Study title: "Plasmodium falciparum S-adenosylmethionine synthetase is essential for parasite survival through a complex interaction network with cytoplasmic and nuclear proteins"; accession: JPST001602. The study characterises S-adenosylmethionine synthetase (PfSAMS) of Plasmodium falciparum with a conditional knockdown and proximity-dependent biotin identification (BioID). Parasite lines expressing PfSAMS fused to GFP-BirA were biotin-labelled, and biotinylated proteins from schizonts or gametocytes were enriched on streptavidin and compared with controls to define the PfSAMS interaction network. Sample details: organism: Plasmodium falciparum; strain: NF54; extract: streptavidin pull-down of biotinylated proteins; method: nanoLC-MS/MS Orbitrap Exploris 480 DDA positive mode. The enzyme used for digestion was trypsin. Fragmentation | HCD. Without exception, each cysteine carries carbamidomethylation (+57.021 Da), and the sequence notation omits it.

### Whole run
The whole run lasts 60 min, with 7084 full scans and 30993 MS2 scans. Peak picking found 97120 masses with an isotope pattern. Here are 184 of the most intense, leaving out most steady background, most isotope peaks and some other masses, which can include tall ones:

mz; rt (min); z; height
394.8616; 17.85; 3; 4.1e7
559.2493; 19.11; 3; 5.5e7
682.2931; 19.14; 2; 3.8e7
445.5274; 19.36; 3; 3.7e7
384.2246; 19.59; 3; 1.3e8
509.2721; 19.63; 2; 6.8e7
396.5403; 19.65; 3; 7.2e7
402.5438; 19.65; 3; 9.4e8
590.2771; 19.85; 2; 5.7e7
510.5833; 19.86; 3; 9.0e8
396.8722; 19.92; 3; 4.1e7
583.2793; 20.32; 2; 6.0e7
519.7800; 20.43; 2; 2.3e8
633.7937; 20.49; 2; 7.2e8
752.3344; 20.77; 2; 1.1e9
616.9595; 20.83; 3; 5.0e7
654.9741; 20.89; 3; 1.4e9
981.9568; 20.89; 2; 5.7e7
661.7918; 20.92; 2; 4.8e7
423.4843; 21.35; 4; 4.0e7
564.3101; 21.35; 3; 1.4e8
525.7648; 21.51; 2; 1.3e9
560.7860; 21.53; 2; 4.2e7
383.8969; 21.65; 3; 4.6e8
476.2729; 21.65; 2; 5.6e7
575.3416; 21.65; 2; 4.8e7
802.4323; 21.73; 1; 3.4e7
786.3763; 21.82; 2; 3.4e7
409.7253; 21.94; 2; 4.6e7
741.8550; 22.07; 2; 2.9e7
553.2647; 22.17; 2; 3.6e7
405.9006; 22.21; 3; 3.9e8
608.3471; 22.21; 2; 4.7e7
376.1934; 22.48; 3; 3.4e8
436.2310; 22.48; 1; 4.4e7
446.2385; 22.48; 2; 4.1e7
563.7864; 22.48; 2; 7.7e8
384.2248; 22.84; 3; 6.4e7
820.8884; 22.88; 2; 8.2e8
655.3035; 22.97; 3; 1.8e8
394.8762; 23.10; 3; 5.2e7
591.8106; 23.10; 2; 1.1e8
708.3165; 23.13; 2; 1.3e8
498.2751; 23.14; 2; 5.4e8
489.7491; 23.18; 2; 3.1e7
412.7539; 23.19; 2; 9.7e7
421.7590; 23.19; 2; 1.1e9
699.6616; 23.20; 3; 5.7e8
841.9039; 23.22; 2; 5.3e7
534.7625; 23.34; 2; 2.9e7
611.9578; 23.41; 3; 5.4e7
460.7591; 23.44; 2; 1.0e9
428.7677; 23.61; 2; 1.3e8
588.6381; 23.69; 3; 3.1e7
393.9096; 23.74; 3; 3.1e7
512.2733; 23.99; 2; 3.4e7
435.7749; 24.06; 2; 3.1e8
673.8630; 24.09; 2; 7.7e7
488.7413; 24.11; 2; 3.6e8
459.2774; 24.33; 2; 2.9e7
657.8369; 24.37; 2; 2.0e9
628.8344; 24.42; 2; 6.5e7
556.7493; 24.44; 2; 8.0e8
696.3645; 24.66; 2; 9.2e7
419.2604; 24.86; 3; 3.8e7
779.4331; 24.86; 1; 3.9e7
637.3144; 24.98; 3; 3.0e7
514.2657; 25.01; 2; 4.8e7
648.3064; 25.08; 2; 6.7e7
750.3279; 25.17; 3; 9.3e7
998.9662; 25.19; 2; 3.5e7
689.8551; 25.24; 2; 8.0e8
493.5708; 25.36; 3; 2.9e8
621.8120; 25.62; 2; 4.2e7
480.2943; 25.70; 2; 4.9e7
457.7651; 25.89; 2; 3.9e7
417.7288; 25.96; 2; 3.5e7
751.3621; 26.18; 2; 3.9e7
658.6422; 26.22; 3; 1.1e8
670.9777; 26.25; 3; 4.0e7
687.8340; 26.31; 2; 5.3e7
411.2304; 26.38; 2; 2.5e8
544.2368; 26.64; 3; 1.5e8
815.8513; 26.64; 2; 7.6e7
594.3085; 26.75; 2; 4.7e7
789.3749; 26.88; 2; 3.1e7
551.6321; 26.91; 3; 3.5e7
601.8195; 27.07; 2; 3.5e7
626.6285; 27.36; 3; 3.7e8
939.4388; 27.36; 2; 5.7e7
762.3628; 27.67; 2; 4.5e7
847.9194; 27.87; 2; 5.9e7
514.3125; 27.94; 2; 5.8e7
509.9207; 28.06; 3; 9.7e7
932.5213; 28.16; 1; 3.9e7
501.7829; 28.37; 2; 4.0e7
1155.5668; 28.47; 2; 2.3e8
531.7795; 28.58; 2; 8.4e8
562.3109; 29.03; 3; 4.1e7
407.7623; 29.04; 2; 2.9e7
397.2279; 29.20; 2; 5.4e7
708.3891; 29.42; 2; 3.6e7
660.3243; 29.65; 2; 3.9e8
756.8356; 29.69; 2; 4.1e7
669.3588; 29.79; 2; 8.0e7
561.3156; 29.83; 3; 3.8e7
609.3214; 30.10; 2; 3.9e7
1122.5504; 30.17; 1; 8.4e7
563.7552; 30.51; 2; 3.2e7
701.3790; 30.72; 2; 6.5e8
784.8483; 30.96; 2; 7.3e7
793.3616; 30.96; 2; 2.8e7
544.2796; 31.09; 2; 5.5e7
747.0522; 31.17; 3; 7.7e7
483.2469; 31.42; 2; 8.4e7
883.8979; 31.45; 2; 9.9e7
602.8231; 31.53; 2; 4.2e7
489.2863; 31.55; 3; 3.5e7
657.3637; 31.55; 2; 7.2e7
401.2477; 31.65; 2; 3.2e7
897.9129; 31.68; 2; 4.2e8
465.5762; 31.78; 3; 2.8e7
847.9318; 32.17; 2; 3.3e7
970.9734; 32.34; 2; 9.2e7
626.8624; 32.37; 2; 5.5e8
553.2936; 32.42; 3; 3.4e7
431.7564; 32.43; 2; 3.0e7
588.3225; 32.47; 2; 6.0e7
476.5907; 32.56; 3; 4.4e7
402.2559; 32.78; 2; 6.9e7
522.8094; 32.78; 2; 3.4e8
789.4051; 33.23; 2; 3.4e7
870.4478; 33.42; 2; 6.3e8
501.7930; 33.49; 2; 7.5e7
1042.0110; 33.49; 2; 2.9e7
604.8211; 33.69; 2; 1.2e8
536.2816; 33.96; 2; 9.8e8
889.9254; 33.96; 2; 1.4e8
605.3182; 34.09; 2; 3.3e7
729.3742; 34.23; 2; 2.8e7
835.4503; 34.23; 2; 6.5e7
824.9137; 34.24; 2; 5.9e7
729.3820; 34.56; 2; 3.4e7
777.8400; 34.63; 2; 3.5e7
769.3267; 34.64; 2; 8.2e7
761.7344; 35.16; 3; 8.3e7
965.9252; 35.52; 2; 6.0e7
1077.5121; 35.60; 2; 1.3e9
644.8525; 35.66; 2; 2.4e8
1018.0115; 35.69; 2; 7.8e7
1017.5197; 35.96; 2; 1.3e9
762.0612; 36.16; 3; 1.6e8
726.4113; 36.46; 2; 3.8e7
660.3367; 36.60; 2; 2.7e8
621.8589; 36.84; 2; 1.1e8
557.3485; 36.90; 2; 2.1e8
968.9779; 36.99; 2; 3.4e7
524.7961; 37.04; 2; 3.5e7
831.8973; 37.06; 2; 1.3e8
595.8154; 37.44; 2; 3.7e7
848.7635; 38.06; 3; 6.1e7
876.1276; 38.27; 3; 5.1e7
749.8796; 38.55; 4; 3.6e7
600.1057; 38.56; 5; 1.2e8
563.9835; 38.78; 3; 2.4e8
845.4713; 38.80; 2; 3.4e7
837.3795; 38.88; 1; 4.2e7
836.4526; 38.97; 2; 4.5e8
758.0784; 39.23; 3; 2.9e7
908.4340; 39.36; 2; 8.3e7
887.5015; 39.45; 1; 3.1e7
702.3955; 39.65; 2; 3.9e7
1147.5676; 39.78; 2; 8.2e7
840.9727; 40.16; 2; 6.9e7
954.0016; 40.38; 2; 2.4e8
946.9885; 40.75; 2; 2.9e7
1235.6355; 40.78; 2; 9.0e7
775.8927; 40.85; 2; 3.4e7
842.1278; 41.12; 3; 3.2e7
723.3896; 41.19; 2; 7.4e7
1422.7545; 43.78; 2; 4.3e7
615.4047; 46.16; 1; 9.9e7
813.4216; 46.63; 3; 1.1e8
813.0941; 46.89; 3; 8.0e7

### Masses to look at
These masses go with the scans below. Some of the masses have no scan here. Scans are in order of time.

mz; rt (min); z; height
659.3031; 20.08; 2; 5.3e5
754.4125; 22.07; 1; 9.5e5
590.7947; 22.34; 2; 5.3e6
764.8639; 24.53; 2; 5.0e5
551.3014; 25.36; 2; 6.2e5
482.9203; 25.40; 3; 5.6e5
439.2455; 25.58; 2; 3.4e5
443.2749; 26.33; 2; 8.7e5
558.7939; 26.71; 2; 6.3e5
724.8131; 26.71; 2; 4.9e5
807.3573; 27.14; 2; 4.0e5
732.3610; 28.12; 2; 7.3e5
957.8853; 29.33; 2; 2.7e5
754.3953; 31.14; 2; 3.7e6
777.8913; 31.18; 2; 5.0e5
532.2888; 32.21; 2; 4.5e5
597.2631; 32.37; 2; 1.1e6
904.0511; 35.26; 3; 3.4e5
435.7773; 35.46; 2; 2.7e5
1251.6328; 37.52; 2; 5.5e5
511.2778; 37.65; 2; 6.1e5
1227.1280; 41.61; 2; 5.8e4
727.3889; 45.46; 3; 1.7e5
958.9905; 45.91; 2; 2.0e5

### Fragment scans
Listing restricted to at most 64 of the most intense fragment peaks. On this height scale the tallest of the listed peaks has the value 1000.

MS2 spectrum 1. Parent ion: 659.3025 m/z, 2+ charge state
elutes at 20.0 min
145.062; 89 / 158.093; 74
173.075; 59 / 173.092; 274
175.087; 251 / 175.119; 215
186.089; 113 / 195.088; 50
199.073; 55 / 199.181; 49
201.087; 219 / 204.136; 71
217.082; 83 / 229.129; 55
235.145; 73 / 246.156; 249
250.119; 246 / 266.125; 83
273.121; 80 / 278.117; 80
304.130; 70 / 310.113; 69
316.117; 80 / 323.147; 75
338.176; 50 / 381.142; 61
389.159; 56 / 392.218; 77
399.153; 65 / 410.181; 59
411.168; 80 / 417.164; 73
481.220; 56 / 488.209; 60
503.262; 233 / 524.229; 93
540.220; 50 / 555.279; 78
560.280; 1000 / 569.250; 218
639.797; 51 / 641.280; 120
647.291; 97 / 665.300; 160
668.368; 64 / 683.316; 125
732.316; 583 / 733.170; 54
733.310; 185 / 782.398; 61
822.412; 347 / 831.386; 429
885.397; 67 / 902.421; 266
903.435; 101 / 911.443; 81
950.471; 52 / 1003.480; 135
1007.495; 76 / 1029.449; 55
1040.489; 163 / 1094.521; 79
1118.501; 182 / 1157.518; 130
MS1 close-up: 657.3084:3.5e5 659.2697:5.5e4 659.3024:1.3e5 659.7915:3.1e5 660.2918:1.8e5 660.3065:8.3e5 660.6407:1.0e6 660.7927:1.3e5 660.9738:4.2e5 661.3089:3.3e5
Best match: NYEENLYGSTK
How sure: probable
Matched peaks:
392.218  y4
555.279  y5
668.368  y6
782.398  y7
911.443  y8
1040.489  y9
278.117  b2
250.119  a2

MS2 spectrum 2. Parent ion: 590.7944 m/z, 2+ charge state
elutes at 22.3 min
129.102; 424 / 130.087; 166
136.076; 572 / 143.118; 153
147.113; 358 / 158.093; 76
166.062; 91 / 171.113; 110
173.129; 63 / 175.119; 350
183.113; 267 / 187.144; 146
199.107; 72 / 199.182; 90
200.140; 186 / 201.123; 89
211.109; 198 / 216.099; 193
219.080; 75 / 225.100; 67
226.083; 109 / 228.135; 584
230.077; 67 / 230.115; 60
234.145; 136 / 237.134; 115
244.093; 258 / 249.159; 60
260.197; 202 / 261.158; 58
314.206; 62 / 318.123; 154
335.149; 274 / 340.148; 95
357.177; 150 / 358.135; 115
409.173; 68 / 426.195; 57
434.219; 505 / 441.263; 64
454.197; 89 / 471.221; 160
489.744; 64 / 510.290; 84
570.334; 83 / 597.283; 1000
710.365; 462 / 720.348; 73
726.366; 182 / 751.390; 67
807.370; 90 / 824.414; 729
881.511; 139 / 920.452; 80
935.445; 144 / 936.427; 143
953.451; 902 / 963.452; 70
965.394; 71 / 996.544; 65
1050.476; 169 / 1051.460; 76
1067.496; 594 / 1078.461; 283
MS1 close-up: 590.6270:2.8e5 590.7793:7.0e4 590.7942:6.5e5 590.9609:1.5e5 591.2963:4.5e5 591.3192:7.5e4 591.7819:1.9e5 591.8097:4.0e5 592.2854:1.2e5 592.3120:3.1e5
Best match: INENLYVCR
How sure: secure
Matched peaks:
175.119  y1
335.149  y2
434.219  y3
597.283  y4
710.365  y5
824.414  y6
953.451  y7
1067.496  y8
228.135  b2
357.177  b3
471.221  b4
158.093  y1-NH3
318.123  y2-NH3
935.445  y7-H2O
936.427  y7-NH3
1050.476  y8-NH3
211.109  b2-NH3
340.148  b3-NH3
454.197  b4-NH3
200.140  a2
216.099  internal NE-CO
226.083  internal NE-H2O
244.093  internal NE
358.135  internal NEN
136.076  imm. Y

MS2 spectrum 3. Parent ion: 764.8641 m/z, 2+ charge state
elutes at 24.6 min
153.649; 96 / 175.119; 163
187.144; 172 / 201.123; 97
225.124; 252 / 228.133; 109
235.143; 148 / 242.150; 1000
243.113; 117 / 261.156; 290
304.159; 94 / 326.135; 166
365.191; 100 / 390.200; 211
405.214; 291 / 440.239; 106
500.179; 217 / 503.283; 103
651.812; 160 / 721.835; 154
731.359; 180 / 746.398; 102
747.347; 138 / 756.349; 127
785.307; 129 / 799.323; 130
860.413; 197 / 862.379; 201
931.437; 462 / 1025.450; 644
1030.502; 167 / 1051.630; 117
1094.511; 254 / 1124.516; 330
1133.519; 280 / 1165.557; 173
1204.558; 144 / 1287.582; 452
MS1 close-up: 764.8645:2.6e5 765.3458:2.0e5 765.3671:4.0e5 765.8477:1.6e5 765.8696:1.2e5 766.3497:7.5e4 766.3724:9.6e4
Best match: IQYVYDDEIENK
How sure: secure
Matched peaks:
261.156  y2
390.200  y3
503.283  y4
747.347  y6
862.379  y7
1025.450  y8
1124.516  y9
1287.582  y10
242.150  b2
405.214  b3
225.124  b2-NH3
756.349  p-NH3^2+

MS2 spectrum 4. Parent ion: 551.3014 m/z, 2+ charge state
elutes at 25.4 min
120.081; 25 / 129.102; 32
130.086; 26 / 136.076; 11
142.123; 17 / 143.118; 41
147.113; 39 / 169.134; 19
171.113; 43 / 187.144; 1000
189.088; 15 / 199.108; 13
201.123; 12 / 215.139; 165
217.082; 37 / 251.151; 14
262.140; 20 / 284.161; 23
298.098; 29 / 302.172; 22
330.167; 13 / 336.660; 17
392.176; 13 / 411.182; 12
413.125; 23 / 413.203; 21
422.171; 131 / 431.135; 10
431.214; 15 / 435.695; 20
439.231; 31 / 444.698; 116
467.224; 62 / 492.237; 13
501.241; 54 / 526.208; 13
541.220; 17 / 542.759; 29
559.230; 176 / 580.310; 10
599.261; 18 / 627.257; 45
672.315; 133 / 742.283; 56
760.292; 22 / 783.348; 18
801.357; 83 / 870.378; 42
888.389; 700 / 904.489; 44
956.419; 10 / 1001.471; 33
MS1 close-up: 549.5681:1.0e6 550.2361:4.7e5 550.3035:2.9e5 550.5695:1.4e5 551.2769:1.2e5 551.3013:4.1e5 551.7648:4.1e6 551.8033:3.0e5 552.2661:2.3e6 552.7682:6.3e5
Best match: LGIEIEYHK
How sure: uncertain
Matched peaks:
147.113  y1
171.113  b2
129.102  y1-H2O
130.086  y1-NH3
143.118  a2
136.076  imm. Y

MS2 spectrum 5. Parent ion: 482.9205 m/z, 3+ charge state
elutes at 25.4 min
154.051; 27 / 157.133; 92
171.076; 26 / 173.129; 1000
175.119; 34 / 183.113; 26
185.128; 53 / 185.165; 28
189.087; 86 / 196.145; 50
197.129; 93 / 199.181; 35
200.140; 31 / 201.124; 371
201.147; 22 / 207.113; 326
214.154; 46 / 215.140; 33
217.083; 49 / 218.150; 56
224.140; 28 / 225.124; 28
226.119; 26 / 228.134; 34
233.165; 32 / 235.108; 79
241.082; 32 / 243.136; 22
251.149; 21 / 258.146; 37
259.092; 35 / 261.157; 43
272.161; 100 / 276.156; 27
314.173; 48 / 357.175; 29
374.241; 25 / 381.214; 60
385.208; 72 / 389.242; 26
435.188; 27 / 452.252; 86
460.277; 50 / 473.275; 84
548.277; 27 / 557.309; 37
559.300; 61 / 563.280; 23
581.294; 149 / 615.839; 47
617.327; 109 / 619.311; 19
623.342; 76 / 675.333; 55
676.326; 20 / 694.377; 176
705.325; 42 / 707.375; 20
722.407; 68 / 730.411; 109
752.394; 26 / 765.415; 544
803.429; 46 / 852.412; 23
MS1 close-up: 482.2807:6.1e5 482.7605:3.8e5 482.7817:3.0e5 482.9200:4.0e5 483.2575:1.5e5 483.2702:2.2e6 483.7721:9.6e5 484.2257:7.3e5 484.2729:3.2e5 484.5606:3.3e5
Best match: SELSNLKEEIER
How sure: probable
Matched peaks:
175.119  y1
675.333  y5
803.429  y6
559.300  y9^2+
615.839  y10^2+
217.083  b2
189.087  a2

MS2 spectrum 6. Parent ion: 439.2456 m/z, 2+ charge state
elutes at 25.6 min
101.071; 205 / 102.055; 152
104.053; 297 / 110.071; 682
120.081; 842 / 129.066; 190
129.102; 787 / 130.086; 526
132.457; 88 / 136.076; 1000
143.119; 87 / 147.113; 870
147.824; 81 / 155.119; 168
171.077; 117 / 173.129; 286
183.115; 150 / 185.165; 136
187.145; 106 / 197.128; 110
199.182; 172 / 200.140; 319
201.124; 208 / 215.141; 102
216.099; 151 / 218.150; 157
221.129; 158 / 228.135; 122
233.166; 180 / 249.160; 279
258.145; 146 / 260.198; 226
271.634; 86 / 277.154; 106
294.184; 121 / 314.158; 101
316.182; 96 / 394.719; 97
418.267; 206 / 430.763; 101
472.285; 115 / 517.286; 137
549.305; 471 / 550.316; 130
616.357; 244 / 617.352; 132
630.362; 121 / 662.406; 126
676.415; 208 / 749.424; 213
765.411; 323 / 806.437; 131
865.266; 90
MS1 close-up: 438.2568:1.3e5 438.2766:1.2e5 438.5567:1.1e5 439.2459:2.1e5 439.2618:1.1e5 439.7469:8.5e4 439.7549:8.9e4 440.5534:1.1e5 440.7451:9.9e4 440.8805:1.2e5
Best match: AGSLMSLAK
How sure: secure
Matched peaks:
147.113  y1
218.150  y2
418.267  y4
549.305  y5
749.424  y7
129.066  b2
216.099  b3
129.102  y1-H2O
130.086  y1-NH3
200.140  y2-H2O
201.124  y2-NH3
394.719  y8-H2O^2+
101.071  a2
258.145  internal GSL
104.053  imm. M

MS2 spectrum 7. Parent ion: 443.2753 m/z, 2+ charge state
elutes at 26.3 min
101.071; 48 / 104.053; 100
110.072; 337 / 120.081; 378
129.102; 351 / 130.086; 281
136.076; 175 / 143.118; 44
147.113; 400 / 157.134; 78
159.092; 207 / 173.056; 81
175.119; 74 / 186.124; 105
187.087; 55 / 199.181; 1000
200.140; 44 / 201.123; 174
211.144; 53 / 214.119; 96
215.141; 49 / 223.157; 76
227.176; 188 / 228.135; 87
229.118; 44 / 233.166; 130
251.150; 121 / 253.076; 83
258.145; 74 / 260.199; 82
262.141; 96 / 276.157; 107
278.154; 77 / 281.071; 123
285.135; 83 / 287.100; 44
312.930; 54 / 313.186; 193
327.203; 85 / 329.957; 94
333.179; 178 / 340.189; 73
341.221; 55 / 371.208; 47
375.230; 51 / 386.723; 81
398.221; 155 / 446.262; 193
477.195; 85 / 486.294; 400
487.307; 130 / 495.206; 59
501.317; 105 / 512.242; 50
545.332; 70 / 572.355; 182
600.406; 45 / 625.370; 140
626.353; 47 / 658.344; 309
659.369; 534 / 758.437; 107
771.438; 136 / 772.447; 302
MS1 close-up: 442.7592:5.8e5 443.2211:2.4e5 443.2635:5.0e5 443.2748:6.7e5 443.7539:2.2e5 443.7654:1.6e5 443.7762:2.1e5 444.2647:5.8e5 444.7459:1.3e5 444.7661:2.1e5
Best match: LLNVIGEK
How sure: secure
Matched peaks:
147.113  y1
276.157  y2
333.179  y3
446.262  y4
545.332  y5
659.369  y6
227.176  b2
341.221  b3
129.102  y1-H2O
130.086  y1-NH3
258.145  y2-H2O
199.181  a2
327.203  internal LNV

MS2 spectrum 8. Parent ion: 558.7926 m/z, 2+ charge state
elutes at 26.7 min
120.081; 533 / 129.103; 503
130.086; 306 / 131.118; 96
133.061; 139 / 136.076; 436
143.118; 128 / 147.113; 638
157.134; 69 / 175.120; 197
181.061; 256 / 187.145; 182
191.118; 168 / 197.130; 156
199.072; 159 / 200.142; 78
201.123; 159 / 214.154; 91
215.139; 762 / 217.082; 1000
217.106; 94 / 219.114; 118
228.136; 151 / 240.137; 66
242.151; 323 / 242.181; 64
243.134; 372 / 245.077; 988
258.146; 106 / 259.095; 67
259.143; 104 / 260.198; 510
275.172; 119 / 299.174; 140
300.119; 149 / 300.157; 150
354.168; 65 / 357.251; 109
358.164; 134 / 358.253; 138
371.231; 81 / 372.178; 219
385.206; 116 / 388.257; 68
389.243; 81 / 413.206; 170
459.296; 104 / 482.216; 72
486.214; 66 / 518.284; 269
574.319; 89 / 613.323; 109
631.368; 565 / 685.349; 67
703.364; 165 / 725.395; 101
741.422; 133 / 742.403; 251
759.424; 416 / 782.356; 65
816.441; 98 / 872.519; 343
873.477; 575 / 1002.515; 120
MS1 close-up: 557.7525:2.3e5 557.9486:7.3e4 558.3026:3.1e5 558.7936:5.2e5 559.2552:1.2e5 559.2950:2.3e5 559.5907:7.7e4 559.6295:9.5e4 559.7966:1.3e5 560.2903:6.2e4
Best match: DELQIEEIK
How sure: secure
Matched peaks:
147.113  y1
260.198  y2
389.243  y3
518.284  y4
631.368  y5
759.424  y6
872.519  y7
245.077  b2
358.164  b3
486.214  b4
129.103  y1-H2O
130.086  y1-NH3
371.231  y3-H2O
741.422  y6-H2O
742.403  y6-NH3
217.082  a2
214.154  internal LQ-CO
242.151  internal LQ
259.095  internal EE
354.168  internal IEE-H2O
372.178  internal IEE
Another precursor seems to contribute: LEGLEDALQK (2+, m/z 558.30): b2 243.134, y2 275.172, b3 300.157, y3 388.257, y4 459.296, y5 574.319, y6 703.364, y9 1002.515

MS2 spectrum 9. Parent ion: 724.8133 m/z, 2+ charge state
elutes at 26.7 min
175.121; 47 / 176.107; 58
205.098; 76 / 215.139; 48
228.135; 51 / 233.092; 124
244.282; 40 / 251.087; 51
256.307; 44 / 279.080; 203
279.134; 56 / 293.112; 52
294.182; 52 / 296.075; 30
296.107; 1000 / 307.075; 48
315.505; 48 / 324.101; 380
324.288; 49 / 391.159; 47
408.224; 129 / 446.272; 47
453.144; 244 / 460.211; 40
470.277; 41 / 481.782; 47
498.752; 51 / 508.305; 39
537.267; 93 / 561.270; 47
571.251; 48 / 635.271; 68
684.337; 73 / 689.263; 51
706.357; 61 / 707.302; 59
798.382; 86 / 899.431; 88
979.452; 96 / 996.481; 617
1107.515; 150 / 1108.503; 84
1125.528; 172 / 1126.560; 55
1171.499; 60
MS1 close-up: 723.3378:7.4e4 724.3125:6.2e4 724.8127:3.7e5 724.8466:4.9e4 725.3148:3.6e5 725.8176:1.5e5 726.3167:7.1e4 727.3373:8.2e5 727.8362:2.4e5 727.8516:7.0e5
Best match: CYEPTNFENFK
How sure: secure
Matched peaks:
294.182  y2
408.224  y3
537.267  y4
684.337  y5
798.382  y6
899.431  y7
996.481  y8
1125.528  y9
324.101  b2
453.144  b3
979.452  y8-NH3
1107.515  y9-H2O
1108.503  y9-NH3
296.107  a2
293.112  internal YE
391.159  internal NFE

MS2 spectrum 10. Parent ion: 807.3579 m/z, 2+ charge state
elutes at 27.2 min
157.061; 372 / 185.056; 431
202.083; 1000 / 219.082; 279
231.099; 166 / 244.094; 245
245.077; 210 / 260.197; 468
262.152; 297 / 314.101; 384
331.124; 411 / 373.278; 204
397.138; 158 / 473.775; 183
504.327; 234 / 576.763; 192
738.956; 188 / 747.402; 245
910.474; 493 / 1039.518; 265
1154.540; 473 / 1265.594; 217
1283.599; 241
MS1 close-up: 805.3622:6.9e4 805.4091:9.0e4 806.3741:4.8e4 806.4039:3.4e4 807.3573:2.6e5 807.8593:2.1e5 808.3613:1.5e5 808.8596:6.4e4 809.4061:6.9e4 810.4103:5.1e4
Best match: SNEEDEYNEMILK
How sure: secure
Matched peaks:
260.197  y2
373.278  y3
504.327  y4
747.402  y6
910.474  y7
1039.518  y8
1154.540  y9
1283.599  y10
202.083  b2
331.124  b3
1265.594  y10-H2O
185.056  b2-NH3
314.101  b3-NH3
244.094  internal NE
245.077  internal ED

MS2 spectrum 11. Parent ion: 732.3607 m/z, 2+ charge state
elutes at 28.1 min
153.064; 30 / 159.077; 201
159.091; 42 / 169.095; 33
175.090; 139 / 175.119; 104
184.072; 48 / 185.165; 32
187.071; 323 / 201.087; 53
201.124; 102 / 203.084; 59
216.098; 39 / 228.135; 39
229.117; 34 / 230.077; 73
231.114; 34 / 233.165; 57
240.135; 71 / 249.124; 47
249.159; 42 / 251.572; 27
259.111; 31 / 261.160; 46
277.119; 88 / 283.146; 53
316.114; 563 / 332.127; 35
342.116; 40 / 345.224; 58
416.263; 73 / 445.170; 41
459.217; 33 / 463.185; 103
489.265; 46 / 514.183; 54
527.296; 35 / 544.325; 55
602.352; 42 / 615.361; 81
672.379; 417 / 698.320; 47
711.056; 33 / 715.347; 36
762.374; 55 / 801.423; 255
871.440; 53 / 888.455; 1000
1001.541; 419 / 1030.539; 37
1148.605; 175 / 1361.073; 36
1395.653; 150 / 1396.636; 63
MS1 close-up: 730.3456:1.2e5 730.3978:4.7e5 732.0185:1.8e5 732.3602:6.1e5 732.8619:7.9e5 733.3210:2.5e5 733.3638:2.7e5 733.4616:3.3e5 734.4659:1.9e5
Best match: DAEFLSEGAQAGLR
How sure: secure
Matched peaks:
175.119  y1
345.224  y3
416.263  y4
544.325  y5
615.361  y6
672.379  y7
801.423  y8
888.455  y9
1001.541  y10
1148.605  y11
187.071  b2
316.114  b3
463.185  b4
527.296  y5-NH3
871.440  y9-NH3
445.170  b4-H2O
159.077  a2
201.087  internal AE
201.124  internal LS
233.165  internal FL-CO
249.124  internal EF-CO
261.160  internal FL
277.119  internal EF

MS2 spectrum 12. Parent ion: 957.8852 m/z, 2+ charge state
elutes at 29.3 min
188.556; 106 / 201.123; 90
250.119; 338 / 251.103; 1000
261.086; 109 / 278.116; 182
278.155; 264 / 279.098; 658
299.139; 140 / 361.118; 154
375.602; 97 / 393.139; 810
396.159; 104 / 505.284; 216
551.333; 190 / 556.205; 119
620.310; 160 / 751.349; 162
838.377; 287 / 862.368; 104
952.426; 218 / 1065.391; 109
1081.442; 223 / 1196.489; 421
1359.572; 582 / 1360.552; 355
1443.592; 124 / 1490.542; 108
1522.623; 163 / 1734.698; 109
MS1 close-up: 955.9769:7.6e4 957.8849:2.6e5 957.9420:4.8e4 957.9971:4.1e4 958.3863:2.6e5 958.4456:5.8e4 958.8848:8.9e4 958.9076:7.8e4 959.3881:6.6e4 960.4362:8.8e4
Best match: DYNYYDENSMDNIMK
How sure: secure
Matched peaks:
278.155  y2
505.284  y4
620.310  y5
751.349  y6
838.377  y7
952.426  y8
1196.489  y10
1359.572  y11
1522.623  y12
279.098  b2
393.139  b3
556.205  b4
261.086  b2-H2O
251.103  a2
250.119  internal YN-CO
278.116  internal YN
361.118  internal MDN

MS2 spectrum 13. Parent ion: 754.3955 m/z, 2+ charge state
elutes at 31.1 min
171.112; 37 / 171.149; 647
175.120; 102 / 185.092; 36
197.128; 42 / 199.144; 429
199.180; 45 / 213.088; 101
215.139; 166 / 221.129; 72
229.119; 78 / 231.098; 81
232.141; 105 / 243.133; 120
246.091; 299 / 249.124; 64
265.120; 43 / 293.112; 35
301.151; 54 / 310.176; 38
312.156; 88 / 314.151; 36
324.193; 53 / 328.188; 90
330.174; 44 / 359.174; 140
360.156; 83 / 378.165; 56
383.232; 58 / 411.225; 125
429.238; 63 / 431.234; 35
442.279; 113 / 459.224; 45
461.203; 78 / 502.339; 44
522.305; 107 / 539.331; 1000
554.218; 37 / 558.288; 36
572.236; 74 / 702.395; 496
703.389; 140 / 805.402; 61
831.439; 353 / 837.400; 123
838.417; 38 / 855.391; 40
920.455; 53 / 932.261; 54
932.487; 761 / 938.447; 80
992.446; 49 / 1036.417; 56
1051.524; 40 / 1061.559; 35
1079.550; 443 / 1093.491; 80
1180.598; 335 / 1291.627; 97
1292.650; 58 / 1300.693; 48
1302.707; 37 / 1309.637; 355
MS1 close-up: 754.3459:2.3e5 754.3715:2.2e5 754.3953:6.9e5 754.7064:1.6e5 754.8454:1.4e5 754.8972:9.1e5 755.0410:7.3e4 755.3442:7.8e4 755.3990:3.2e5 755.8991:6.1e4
Best match: VVETFTEYPPLGR
How sure: secure
Matched peaks:
175.120  y1
232.141  y2
442.279  y4
539.331  y5
702.395  y6
831.439  y7
932.487  y8
1079.550  y9
1180.598  y10
1309.637  y11
199.144  b2
328.188  b3
429.238  b4
522.305  y5-NH3
1291.627  y11-H2O
310.176  b3-H2O
411.225  b4-H2O
171.149  a2
171.112  internal LG
213.088  internal ET-H2O
221.129  internal TF-CO
229.119  internal VE
231.098  internal ET
249.124  internal TF
265.120  internal EY-CO
293.112  internal EY
360.156  internal ETF-H2O
378.165  internal ETF

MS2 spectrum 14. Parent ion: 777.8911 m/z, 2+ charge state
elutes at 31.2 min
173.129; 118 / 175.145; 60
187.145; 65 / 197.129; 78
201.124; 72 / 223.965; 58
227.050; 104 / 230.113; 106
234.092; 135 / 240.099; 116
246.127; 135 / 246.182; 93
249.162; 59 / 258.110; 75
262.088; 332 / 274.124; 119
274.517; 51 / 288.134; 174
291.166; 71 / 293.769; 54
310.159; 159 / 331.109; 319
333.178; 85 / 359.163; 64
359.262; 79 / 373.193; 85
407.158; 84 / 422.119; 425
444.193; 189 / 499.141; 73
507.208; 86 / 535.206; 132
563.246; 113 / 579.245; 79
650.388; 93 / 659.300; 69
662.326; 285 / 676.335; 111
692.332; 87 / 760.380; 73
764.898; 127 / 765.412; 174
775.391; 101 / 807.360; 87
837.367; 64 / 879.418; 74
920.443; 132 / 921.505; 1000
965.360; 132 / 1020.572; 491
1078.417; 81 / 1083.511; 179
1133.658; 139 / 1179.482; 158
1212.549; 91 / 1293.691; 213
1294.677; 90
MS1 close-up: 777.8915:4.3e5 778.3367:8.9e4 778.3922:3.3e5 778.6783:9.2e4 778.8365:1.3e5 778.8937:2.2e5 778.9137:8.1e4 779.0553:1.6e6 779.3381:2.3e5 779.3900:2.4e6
Best match: TCCLVGVDQYIVK
How sure: secure
Matched peaks:
246.182  y2
359.262  y3
650.388  y5
765.412  y6
921.505  y8
1020.572  y9
1133.658  y10
1293.691  y11
262.088  b2
422.119  b3
535.206  b4
1179.482  b10-NH3
234.092  a2
507.208  a4
246.127  internal CL-CO
274.124  internal CL
373.193  internal CLV
407.158  internal DQY

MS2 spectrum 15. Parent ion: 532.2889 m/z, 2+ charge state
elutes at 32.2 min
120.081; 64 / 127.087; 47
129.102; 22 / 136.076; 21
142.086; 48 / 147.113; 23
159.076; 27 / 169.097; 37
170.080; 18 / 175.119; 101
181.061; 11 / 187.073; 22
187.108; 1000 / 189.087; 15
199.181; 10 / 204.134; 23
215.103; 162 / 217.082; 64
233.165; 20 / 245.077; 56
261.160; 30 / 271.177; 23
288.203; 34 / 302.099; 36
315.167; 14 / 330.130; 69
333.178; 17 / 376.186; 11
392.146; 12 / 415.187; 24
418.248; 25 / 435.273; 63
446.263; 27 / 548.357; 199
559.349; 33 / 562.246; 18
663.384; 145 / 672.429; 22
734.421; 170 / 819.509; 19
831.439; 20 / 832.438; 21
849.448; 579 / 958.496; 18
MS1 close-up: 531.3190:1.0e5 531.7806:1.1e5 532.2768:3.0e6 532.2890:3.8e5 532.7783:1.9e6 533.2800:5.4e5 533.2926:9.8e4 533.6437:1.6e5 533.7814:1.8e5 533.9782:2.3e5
Best match: DEFLIIEGK
How sure: secure
Matched peaks:
147.113  y1
204.134  y2
333.178  y3
446.263  y4
559.349  y5
672.429  y6
819.509  y7
245.077  b2
392.146  b3
129.102  y1-H2O
187.108  y2-NH3
315.167  y3-H2O
217.082  a2
159.076  internal EG-CO
187.073  internal EG
233.165  internal FL-CO
261.160  internal FL
120.081  imm. F
Another precursor seems to contribute: DVDADLFIR (2+, m/z 532.28): y1 175.119, b2 215.103, y2 288.203, b3 330.130, y3 435.273, y4 548.357, y5 663.384, y6 734.421, y7 849.448

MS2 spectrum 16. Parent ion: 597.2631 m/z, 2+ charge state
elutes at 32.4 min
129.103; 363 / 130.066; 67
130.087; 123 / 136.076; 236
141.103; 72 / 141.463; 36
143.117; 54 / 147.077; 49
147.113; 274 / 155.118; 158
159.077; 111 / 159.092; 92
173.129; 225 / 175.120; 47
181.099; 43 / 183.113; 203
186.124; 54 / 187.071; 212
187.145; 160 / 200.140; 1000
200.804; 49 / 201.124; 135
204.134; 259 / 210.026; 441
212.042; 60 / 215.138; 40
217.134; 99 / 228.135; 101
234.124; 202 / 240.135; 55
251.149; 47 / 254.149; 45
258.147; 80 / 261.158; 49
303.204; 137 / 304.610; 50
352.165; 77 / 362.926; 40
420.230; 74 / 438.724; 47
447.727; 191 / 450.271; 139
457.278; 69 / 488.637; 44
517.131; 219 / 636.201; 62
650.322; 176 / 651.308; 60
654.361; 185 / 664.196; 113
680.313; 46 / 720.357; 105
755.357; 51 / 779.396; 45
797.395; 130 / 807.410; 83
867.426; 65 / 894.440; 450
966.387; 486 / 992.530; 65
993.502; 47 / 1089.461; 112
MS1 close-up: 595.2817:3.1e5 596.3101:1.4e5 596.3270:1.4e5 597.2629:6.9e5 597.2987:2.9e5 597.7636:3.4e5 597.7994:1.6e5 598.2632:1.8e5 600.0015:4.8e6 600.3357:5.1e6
Best match: no confident match

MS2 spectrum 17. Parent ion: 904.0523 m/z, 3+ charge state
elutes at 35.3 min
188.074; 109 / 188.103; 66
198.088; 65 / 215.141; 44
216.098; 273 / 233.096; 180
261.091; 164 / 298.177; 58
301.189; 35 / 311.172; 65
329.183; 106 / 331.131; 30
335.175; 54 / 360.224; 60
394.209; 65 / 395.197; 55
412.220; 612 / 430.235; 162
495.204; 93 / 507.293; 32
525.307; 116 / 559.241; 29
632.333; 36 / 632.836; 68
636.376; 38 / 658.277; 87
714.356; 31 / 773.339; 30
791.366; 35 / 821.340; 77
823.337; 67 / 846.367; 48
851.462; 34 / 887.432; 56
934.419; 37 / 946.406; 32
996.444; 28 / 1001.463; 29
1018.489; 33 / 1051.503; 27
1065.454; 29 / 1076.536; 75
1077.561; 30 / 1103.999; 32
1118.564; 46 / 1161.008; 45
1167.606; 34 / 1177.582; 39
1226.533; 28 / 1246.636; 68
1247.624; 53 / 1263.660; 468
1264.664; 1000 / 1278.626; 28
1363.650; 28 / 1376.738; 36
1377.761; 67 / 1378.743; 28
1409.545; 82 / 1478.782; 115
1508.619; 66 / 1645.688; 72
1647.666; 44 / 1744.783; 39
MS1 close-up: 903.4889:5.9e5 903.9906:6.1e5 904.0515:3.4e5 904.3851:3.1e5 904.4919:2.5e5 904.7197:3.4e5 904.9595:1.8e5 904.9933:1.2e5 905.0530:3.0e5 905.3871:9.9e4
Best match: MEEDTNVFVHVDNDMLYYCGMK
How sure: secure
Matched peaks:
335.175  y3
495.204  y4
658.277  y5
821.340  y6
934.419  y7
1409.545  y11
1508.619  y12
1744.783  y14
946.406  y15^2+
1161.008  y19^2+
261.091  b2
1065.454  b9
1645.688  b14
823.337  b14^2+
233.096  a2
Another precursor seems to contribute: NTLTIPSIDNTYINVK (2+, m/z 903.49): b2 216.098, b3 329.183, y3 360.224, y5 636.376, y7 851.462, y11 1263.660, y12 1376.738

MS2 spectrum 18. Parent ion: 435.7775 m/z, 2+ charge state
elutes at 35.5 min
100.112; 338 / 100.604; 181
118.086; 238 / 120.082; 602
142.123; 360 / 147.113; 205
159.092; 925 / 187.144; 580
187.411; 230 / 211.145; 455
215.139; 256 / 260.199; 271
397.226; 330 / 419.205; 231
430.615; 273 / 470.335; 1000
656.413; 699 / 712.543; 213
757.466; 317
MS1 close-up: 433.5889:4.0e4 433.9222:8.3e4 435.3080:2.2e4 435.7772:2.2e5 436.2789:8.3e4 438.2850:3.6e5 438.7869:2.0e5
Best match: LTWPLIK
How sure: secure
Matched peaks:
147.113  y1
260.199  y2
470.335  y4
656.413  y5
757.466  y6
215.139  b2
187.144  a2
211.145  internal PL
397.226  internal WPL
159.092  imm. W

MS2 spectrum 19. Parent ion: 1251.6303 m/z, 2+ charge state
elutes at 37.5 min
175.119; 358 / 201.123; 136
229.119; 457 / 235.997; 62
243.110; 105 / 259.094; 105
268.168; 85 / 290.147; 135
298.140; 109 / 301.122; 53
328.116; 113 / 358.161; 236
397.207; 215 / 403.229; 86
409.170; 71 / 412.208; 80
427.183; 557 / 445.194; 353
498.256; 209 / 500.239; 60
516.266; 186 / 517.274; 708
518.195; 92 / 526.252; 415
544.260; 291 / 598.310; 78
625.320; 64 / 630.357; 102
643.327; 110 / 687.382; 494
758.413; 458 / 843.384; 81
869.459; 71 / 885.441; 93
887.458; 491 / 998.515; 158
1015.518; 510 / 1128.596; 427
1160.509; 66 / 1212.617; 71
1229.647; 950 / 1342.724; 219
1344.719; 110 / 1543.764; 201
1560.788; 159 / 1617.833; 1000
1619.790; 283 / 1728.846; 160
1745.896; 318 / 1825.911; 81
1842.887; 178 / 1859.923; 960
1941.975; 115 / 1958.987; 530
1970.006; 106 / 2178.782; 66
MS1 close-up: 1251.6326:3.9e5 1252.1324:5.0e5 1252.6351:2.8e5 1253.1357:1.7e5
Best match: VEESVVNQGW[+31.9898]ITLQEAGINLDR
How sure: probable
Matched peaks:
175.119  y1
290.147  y2
403.229  y3
517.274  y4
630.357  y5
687.382  y6
758.413  y7
887.458  y8
1015.518  y9
1128.596  y10
1229.647  y11
1342.724  y12
1560.788  y13
1617.833  y14
1745.896  y15
1859.923  y16
1958.987  y17
229.119  b2
358.161  b3
445.194  b4
544.260  b5
643.327  b6
885.441  b8
1160.509  b10
500.239  y4-NH3
869.459  y8-H2O
1212.617  y11-NH3
1543.764  y13-NH3
1728.846  y15-NH3
1842.887  y16-NH3
1941.975  y17-NH3
427.183  b4-H2O
526.252  b5-H2O
625.320  b6-H2O
201.123  a2
516.266  a5
243.110  internal NQ
259.094  internal EE
518.195  internal NQGW[+31.9898]

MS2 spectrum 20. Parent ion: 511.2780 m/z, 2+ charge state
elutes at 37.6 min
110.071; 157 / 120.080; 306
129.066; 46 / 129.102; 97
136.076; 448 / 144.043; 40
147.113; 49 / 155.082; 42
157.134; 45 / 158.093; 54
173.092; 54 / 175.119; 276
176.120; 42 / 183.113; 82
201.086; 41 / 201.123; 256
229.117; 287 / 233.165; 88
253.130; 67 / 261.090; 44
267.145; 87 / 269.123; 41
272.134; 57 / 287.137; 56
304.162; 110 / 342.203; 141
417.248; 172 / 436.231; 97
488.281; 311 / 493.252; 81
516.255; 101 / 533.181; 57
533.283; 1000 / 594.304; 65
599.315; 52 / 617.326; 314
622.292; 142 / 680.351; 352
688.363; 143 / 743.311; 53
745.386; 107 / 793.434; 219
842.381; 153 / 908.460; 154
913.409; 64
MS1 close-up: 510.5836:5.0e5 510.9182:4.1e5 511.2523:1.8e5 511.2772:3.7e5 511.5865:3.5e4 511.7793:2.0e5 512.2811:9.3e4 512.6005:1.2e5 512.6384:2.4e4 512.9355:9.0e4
Best match: LDLFPFNR
How sure: secure
Matched peaks:
175.119  y1
436.231  y3
533.283  y4
267.145  y4^2+
680.351  y5
793.434  y6
908.460  y7
229.117  b2
342.203  b3
158.093  y1-NH3
272.134  y2-NH3
516.255  y4-NH3
201.123  a2
120.080  imm. F

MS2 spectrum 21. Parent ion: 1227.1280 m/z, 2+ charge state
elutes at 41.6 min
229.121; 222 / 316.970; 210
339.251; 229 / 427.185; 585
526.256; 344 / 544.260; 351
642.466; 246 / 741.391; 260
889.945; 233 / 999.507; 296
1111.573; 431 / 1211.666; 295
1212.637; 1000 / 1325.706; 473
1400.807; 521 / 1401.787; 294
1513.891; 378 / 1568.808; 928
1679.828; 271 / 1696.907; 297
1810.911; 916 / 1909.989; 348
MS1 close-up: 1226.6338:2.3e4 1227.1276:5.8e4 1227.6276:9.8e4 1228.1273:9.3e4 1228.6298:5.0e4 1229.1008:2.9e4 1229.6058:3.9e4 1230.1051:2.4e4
Best match: VEESVVNQGWITLQEAGIN[-17.0265]LDR
How sure: outside chance
Matched peaks:
741.391  y7
1111.573  y10
1212.637  y11
1325.706  y12
1568.808  y14
1810.911  y16
1909.989  y17
229.121  b2
544.260  b5
1679.828  y15-NH3
427.185  b4-H2O
526.256  b5-H2O

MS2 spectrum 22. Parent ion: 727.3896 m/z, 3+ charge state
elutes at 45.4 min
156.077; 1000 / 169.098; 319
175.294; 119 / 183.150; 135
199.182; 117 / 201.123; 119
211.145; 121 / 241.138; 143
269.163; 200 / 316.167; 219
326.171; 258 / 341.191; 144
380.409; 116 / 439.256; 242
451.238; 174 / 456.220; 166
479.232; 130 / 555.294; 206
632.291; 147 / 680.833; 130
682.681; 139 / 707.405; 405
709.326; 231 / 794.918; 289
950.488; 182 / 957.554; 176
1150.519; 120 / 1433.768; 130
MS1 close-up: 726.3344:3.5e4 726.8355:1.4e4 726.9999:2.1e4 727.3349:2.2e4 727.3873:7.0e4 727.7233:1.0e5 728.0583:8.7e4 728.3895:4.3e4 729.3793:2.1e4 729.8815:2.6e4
Best match: IPAFYPEYEIHLPIDILH
How sure: probable
Matched peaks:
156.077  y1
269.163  y2
707.405  y6
957.554  y8
794.918  y13^2+
211.145  b2
680.833  b11^2+
183.150  a2
169.098  internal PA
316.167  internal PAF
326.171  internal PID
439.256  internal LPID
479.232  internal PAFY
632.291  internal PEYEI

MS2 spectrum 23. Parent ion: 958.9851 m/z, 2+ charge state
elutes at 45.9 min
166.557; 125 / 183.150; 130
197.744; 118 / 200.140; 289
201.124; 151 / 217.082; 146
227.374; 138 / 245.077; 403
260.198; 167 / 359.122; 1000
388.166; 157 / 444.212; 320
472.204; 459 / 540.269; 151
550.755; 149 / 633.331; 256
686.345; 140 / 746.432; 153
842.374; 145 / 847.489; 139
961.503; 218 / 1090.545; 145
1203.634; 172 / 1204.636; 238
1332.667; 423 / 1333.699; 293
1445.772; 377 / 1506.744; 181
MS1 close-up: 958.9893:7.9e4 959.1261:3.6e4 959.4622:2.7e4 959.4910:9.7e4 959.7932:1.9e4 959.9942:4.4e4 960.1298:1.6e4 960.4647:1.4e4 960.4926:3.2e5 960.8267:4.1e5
Best match: DENIIELENTICNLVK
How sure: secure
Matched peaks:
633.331  y5
746.432  y6
961.503  y8
1090.545  y9
1203.634  y10
1332.667  y11
1445.772  y12
245.077  b2
359.122  b3
472.204  b4
217.082  a2
388.166  internal ICN
1204.636  y10 13C

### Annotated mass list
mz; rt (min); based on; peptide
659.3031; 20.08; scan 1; NYEENLYGSTK
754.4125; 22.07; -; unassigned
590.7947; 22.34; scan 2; INENLYVCR
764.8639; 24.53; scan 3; IQYVYDDEIENK
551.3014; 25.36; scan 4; LGIEIEYHK (only a guess)
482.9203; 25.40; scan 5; SELSNLKEEIER
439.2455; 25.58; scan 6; AGSLMSLAK
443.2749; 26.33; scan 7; LLNVIGEK
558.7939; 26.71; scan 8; DELQIEEIK
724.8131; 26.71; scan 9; CYEPTNFENFK
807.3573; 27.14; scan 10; SNEEDEYNEMILK
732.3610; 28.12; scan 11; DAEFLSEGAQAGLR
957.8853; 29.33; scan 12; DYNYYDENSMDNIMK
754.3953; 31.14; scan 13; VVETFTEYPPLGR
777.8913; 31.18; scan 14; TCCLVGVDQYIVK
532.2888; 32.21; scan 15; DEFLIIEGK
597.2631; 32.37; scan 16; unassigned
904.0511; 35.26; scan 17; MEEDTNVFVHVDNDMLYYCGMK
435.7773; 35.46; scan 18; LTWPLIK
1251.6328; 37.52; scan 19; VEESVVNQGW[+31.9898]ITLQEAGINLDR
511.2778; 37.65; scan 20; LDLFPFNR
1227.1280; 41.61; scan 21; VEESVVNQGWITLQEAGIN[-17.0265]LDR (only a guess)
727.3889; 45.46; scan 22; IPAFYPEYEIHLPIDILH
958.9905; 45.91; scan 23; DENIIELENTICNLVK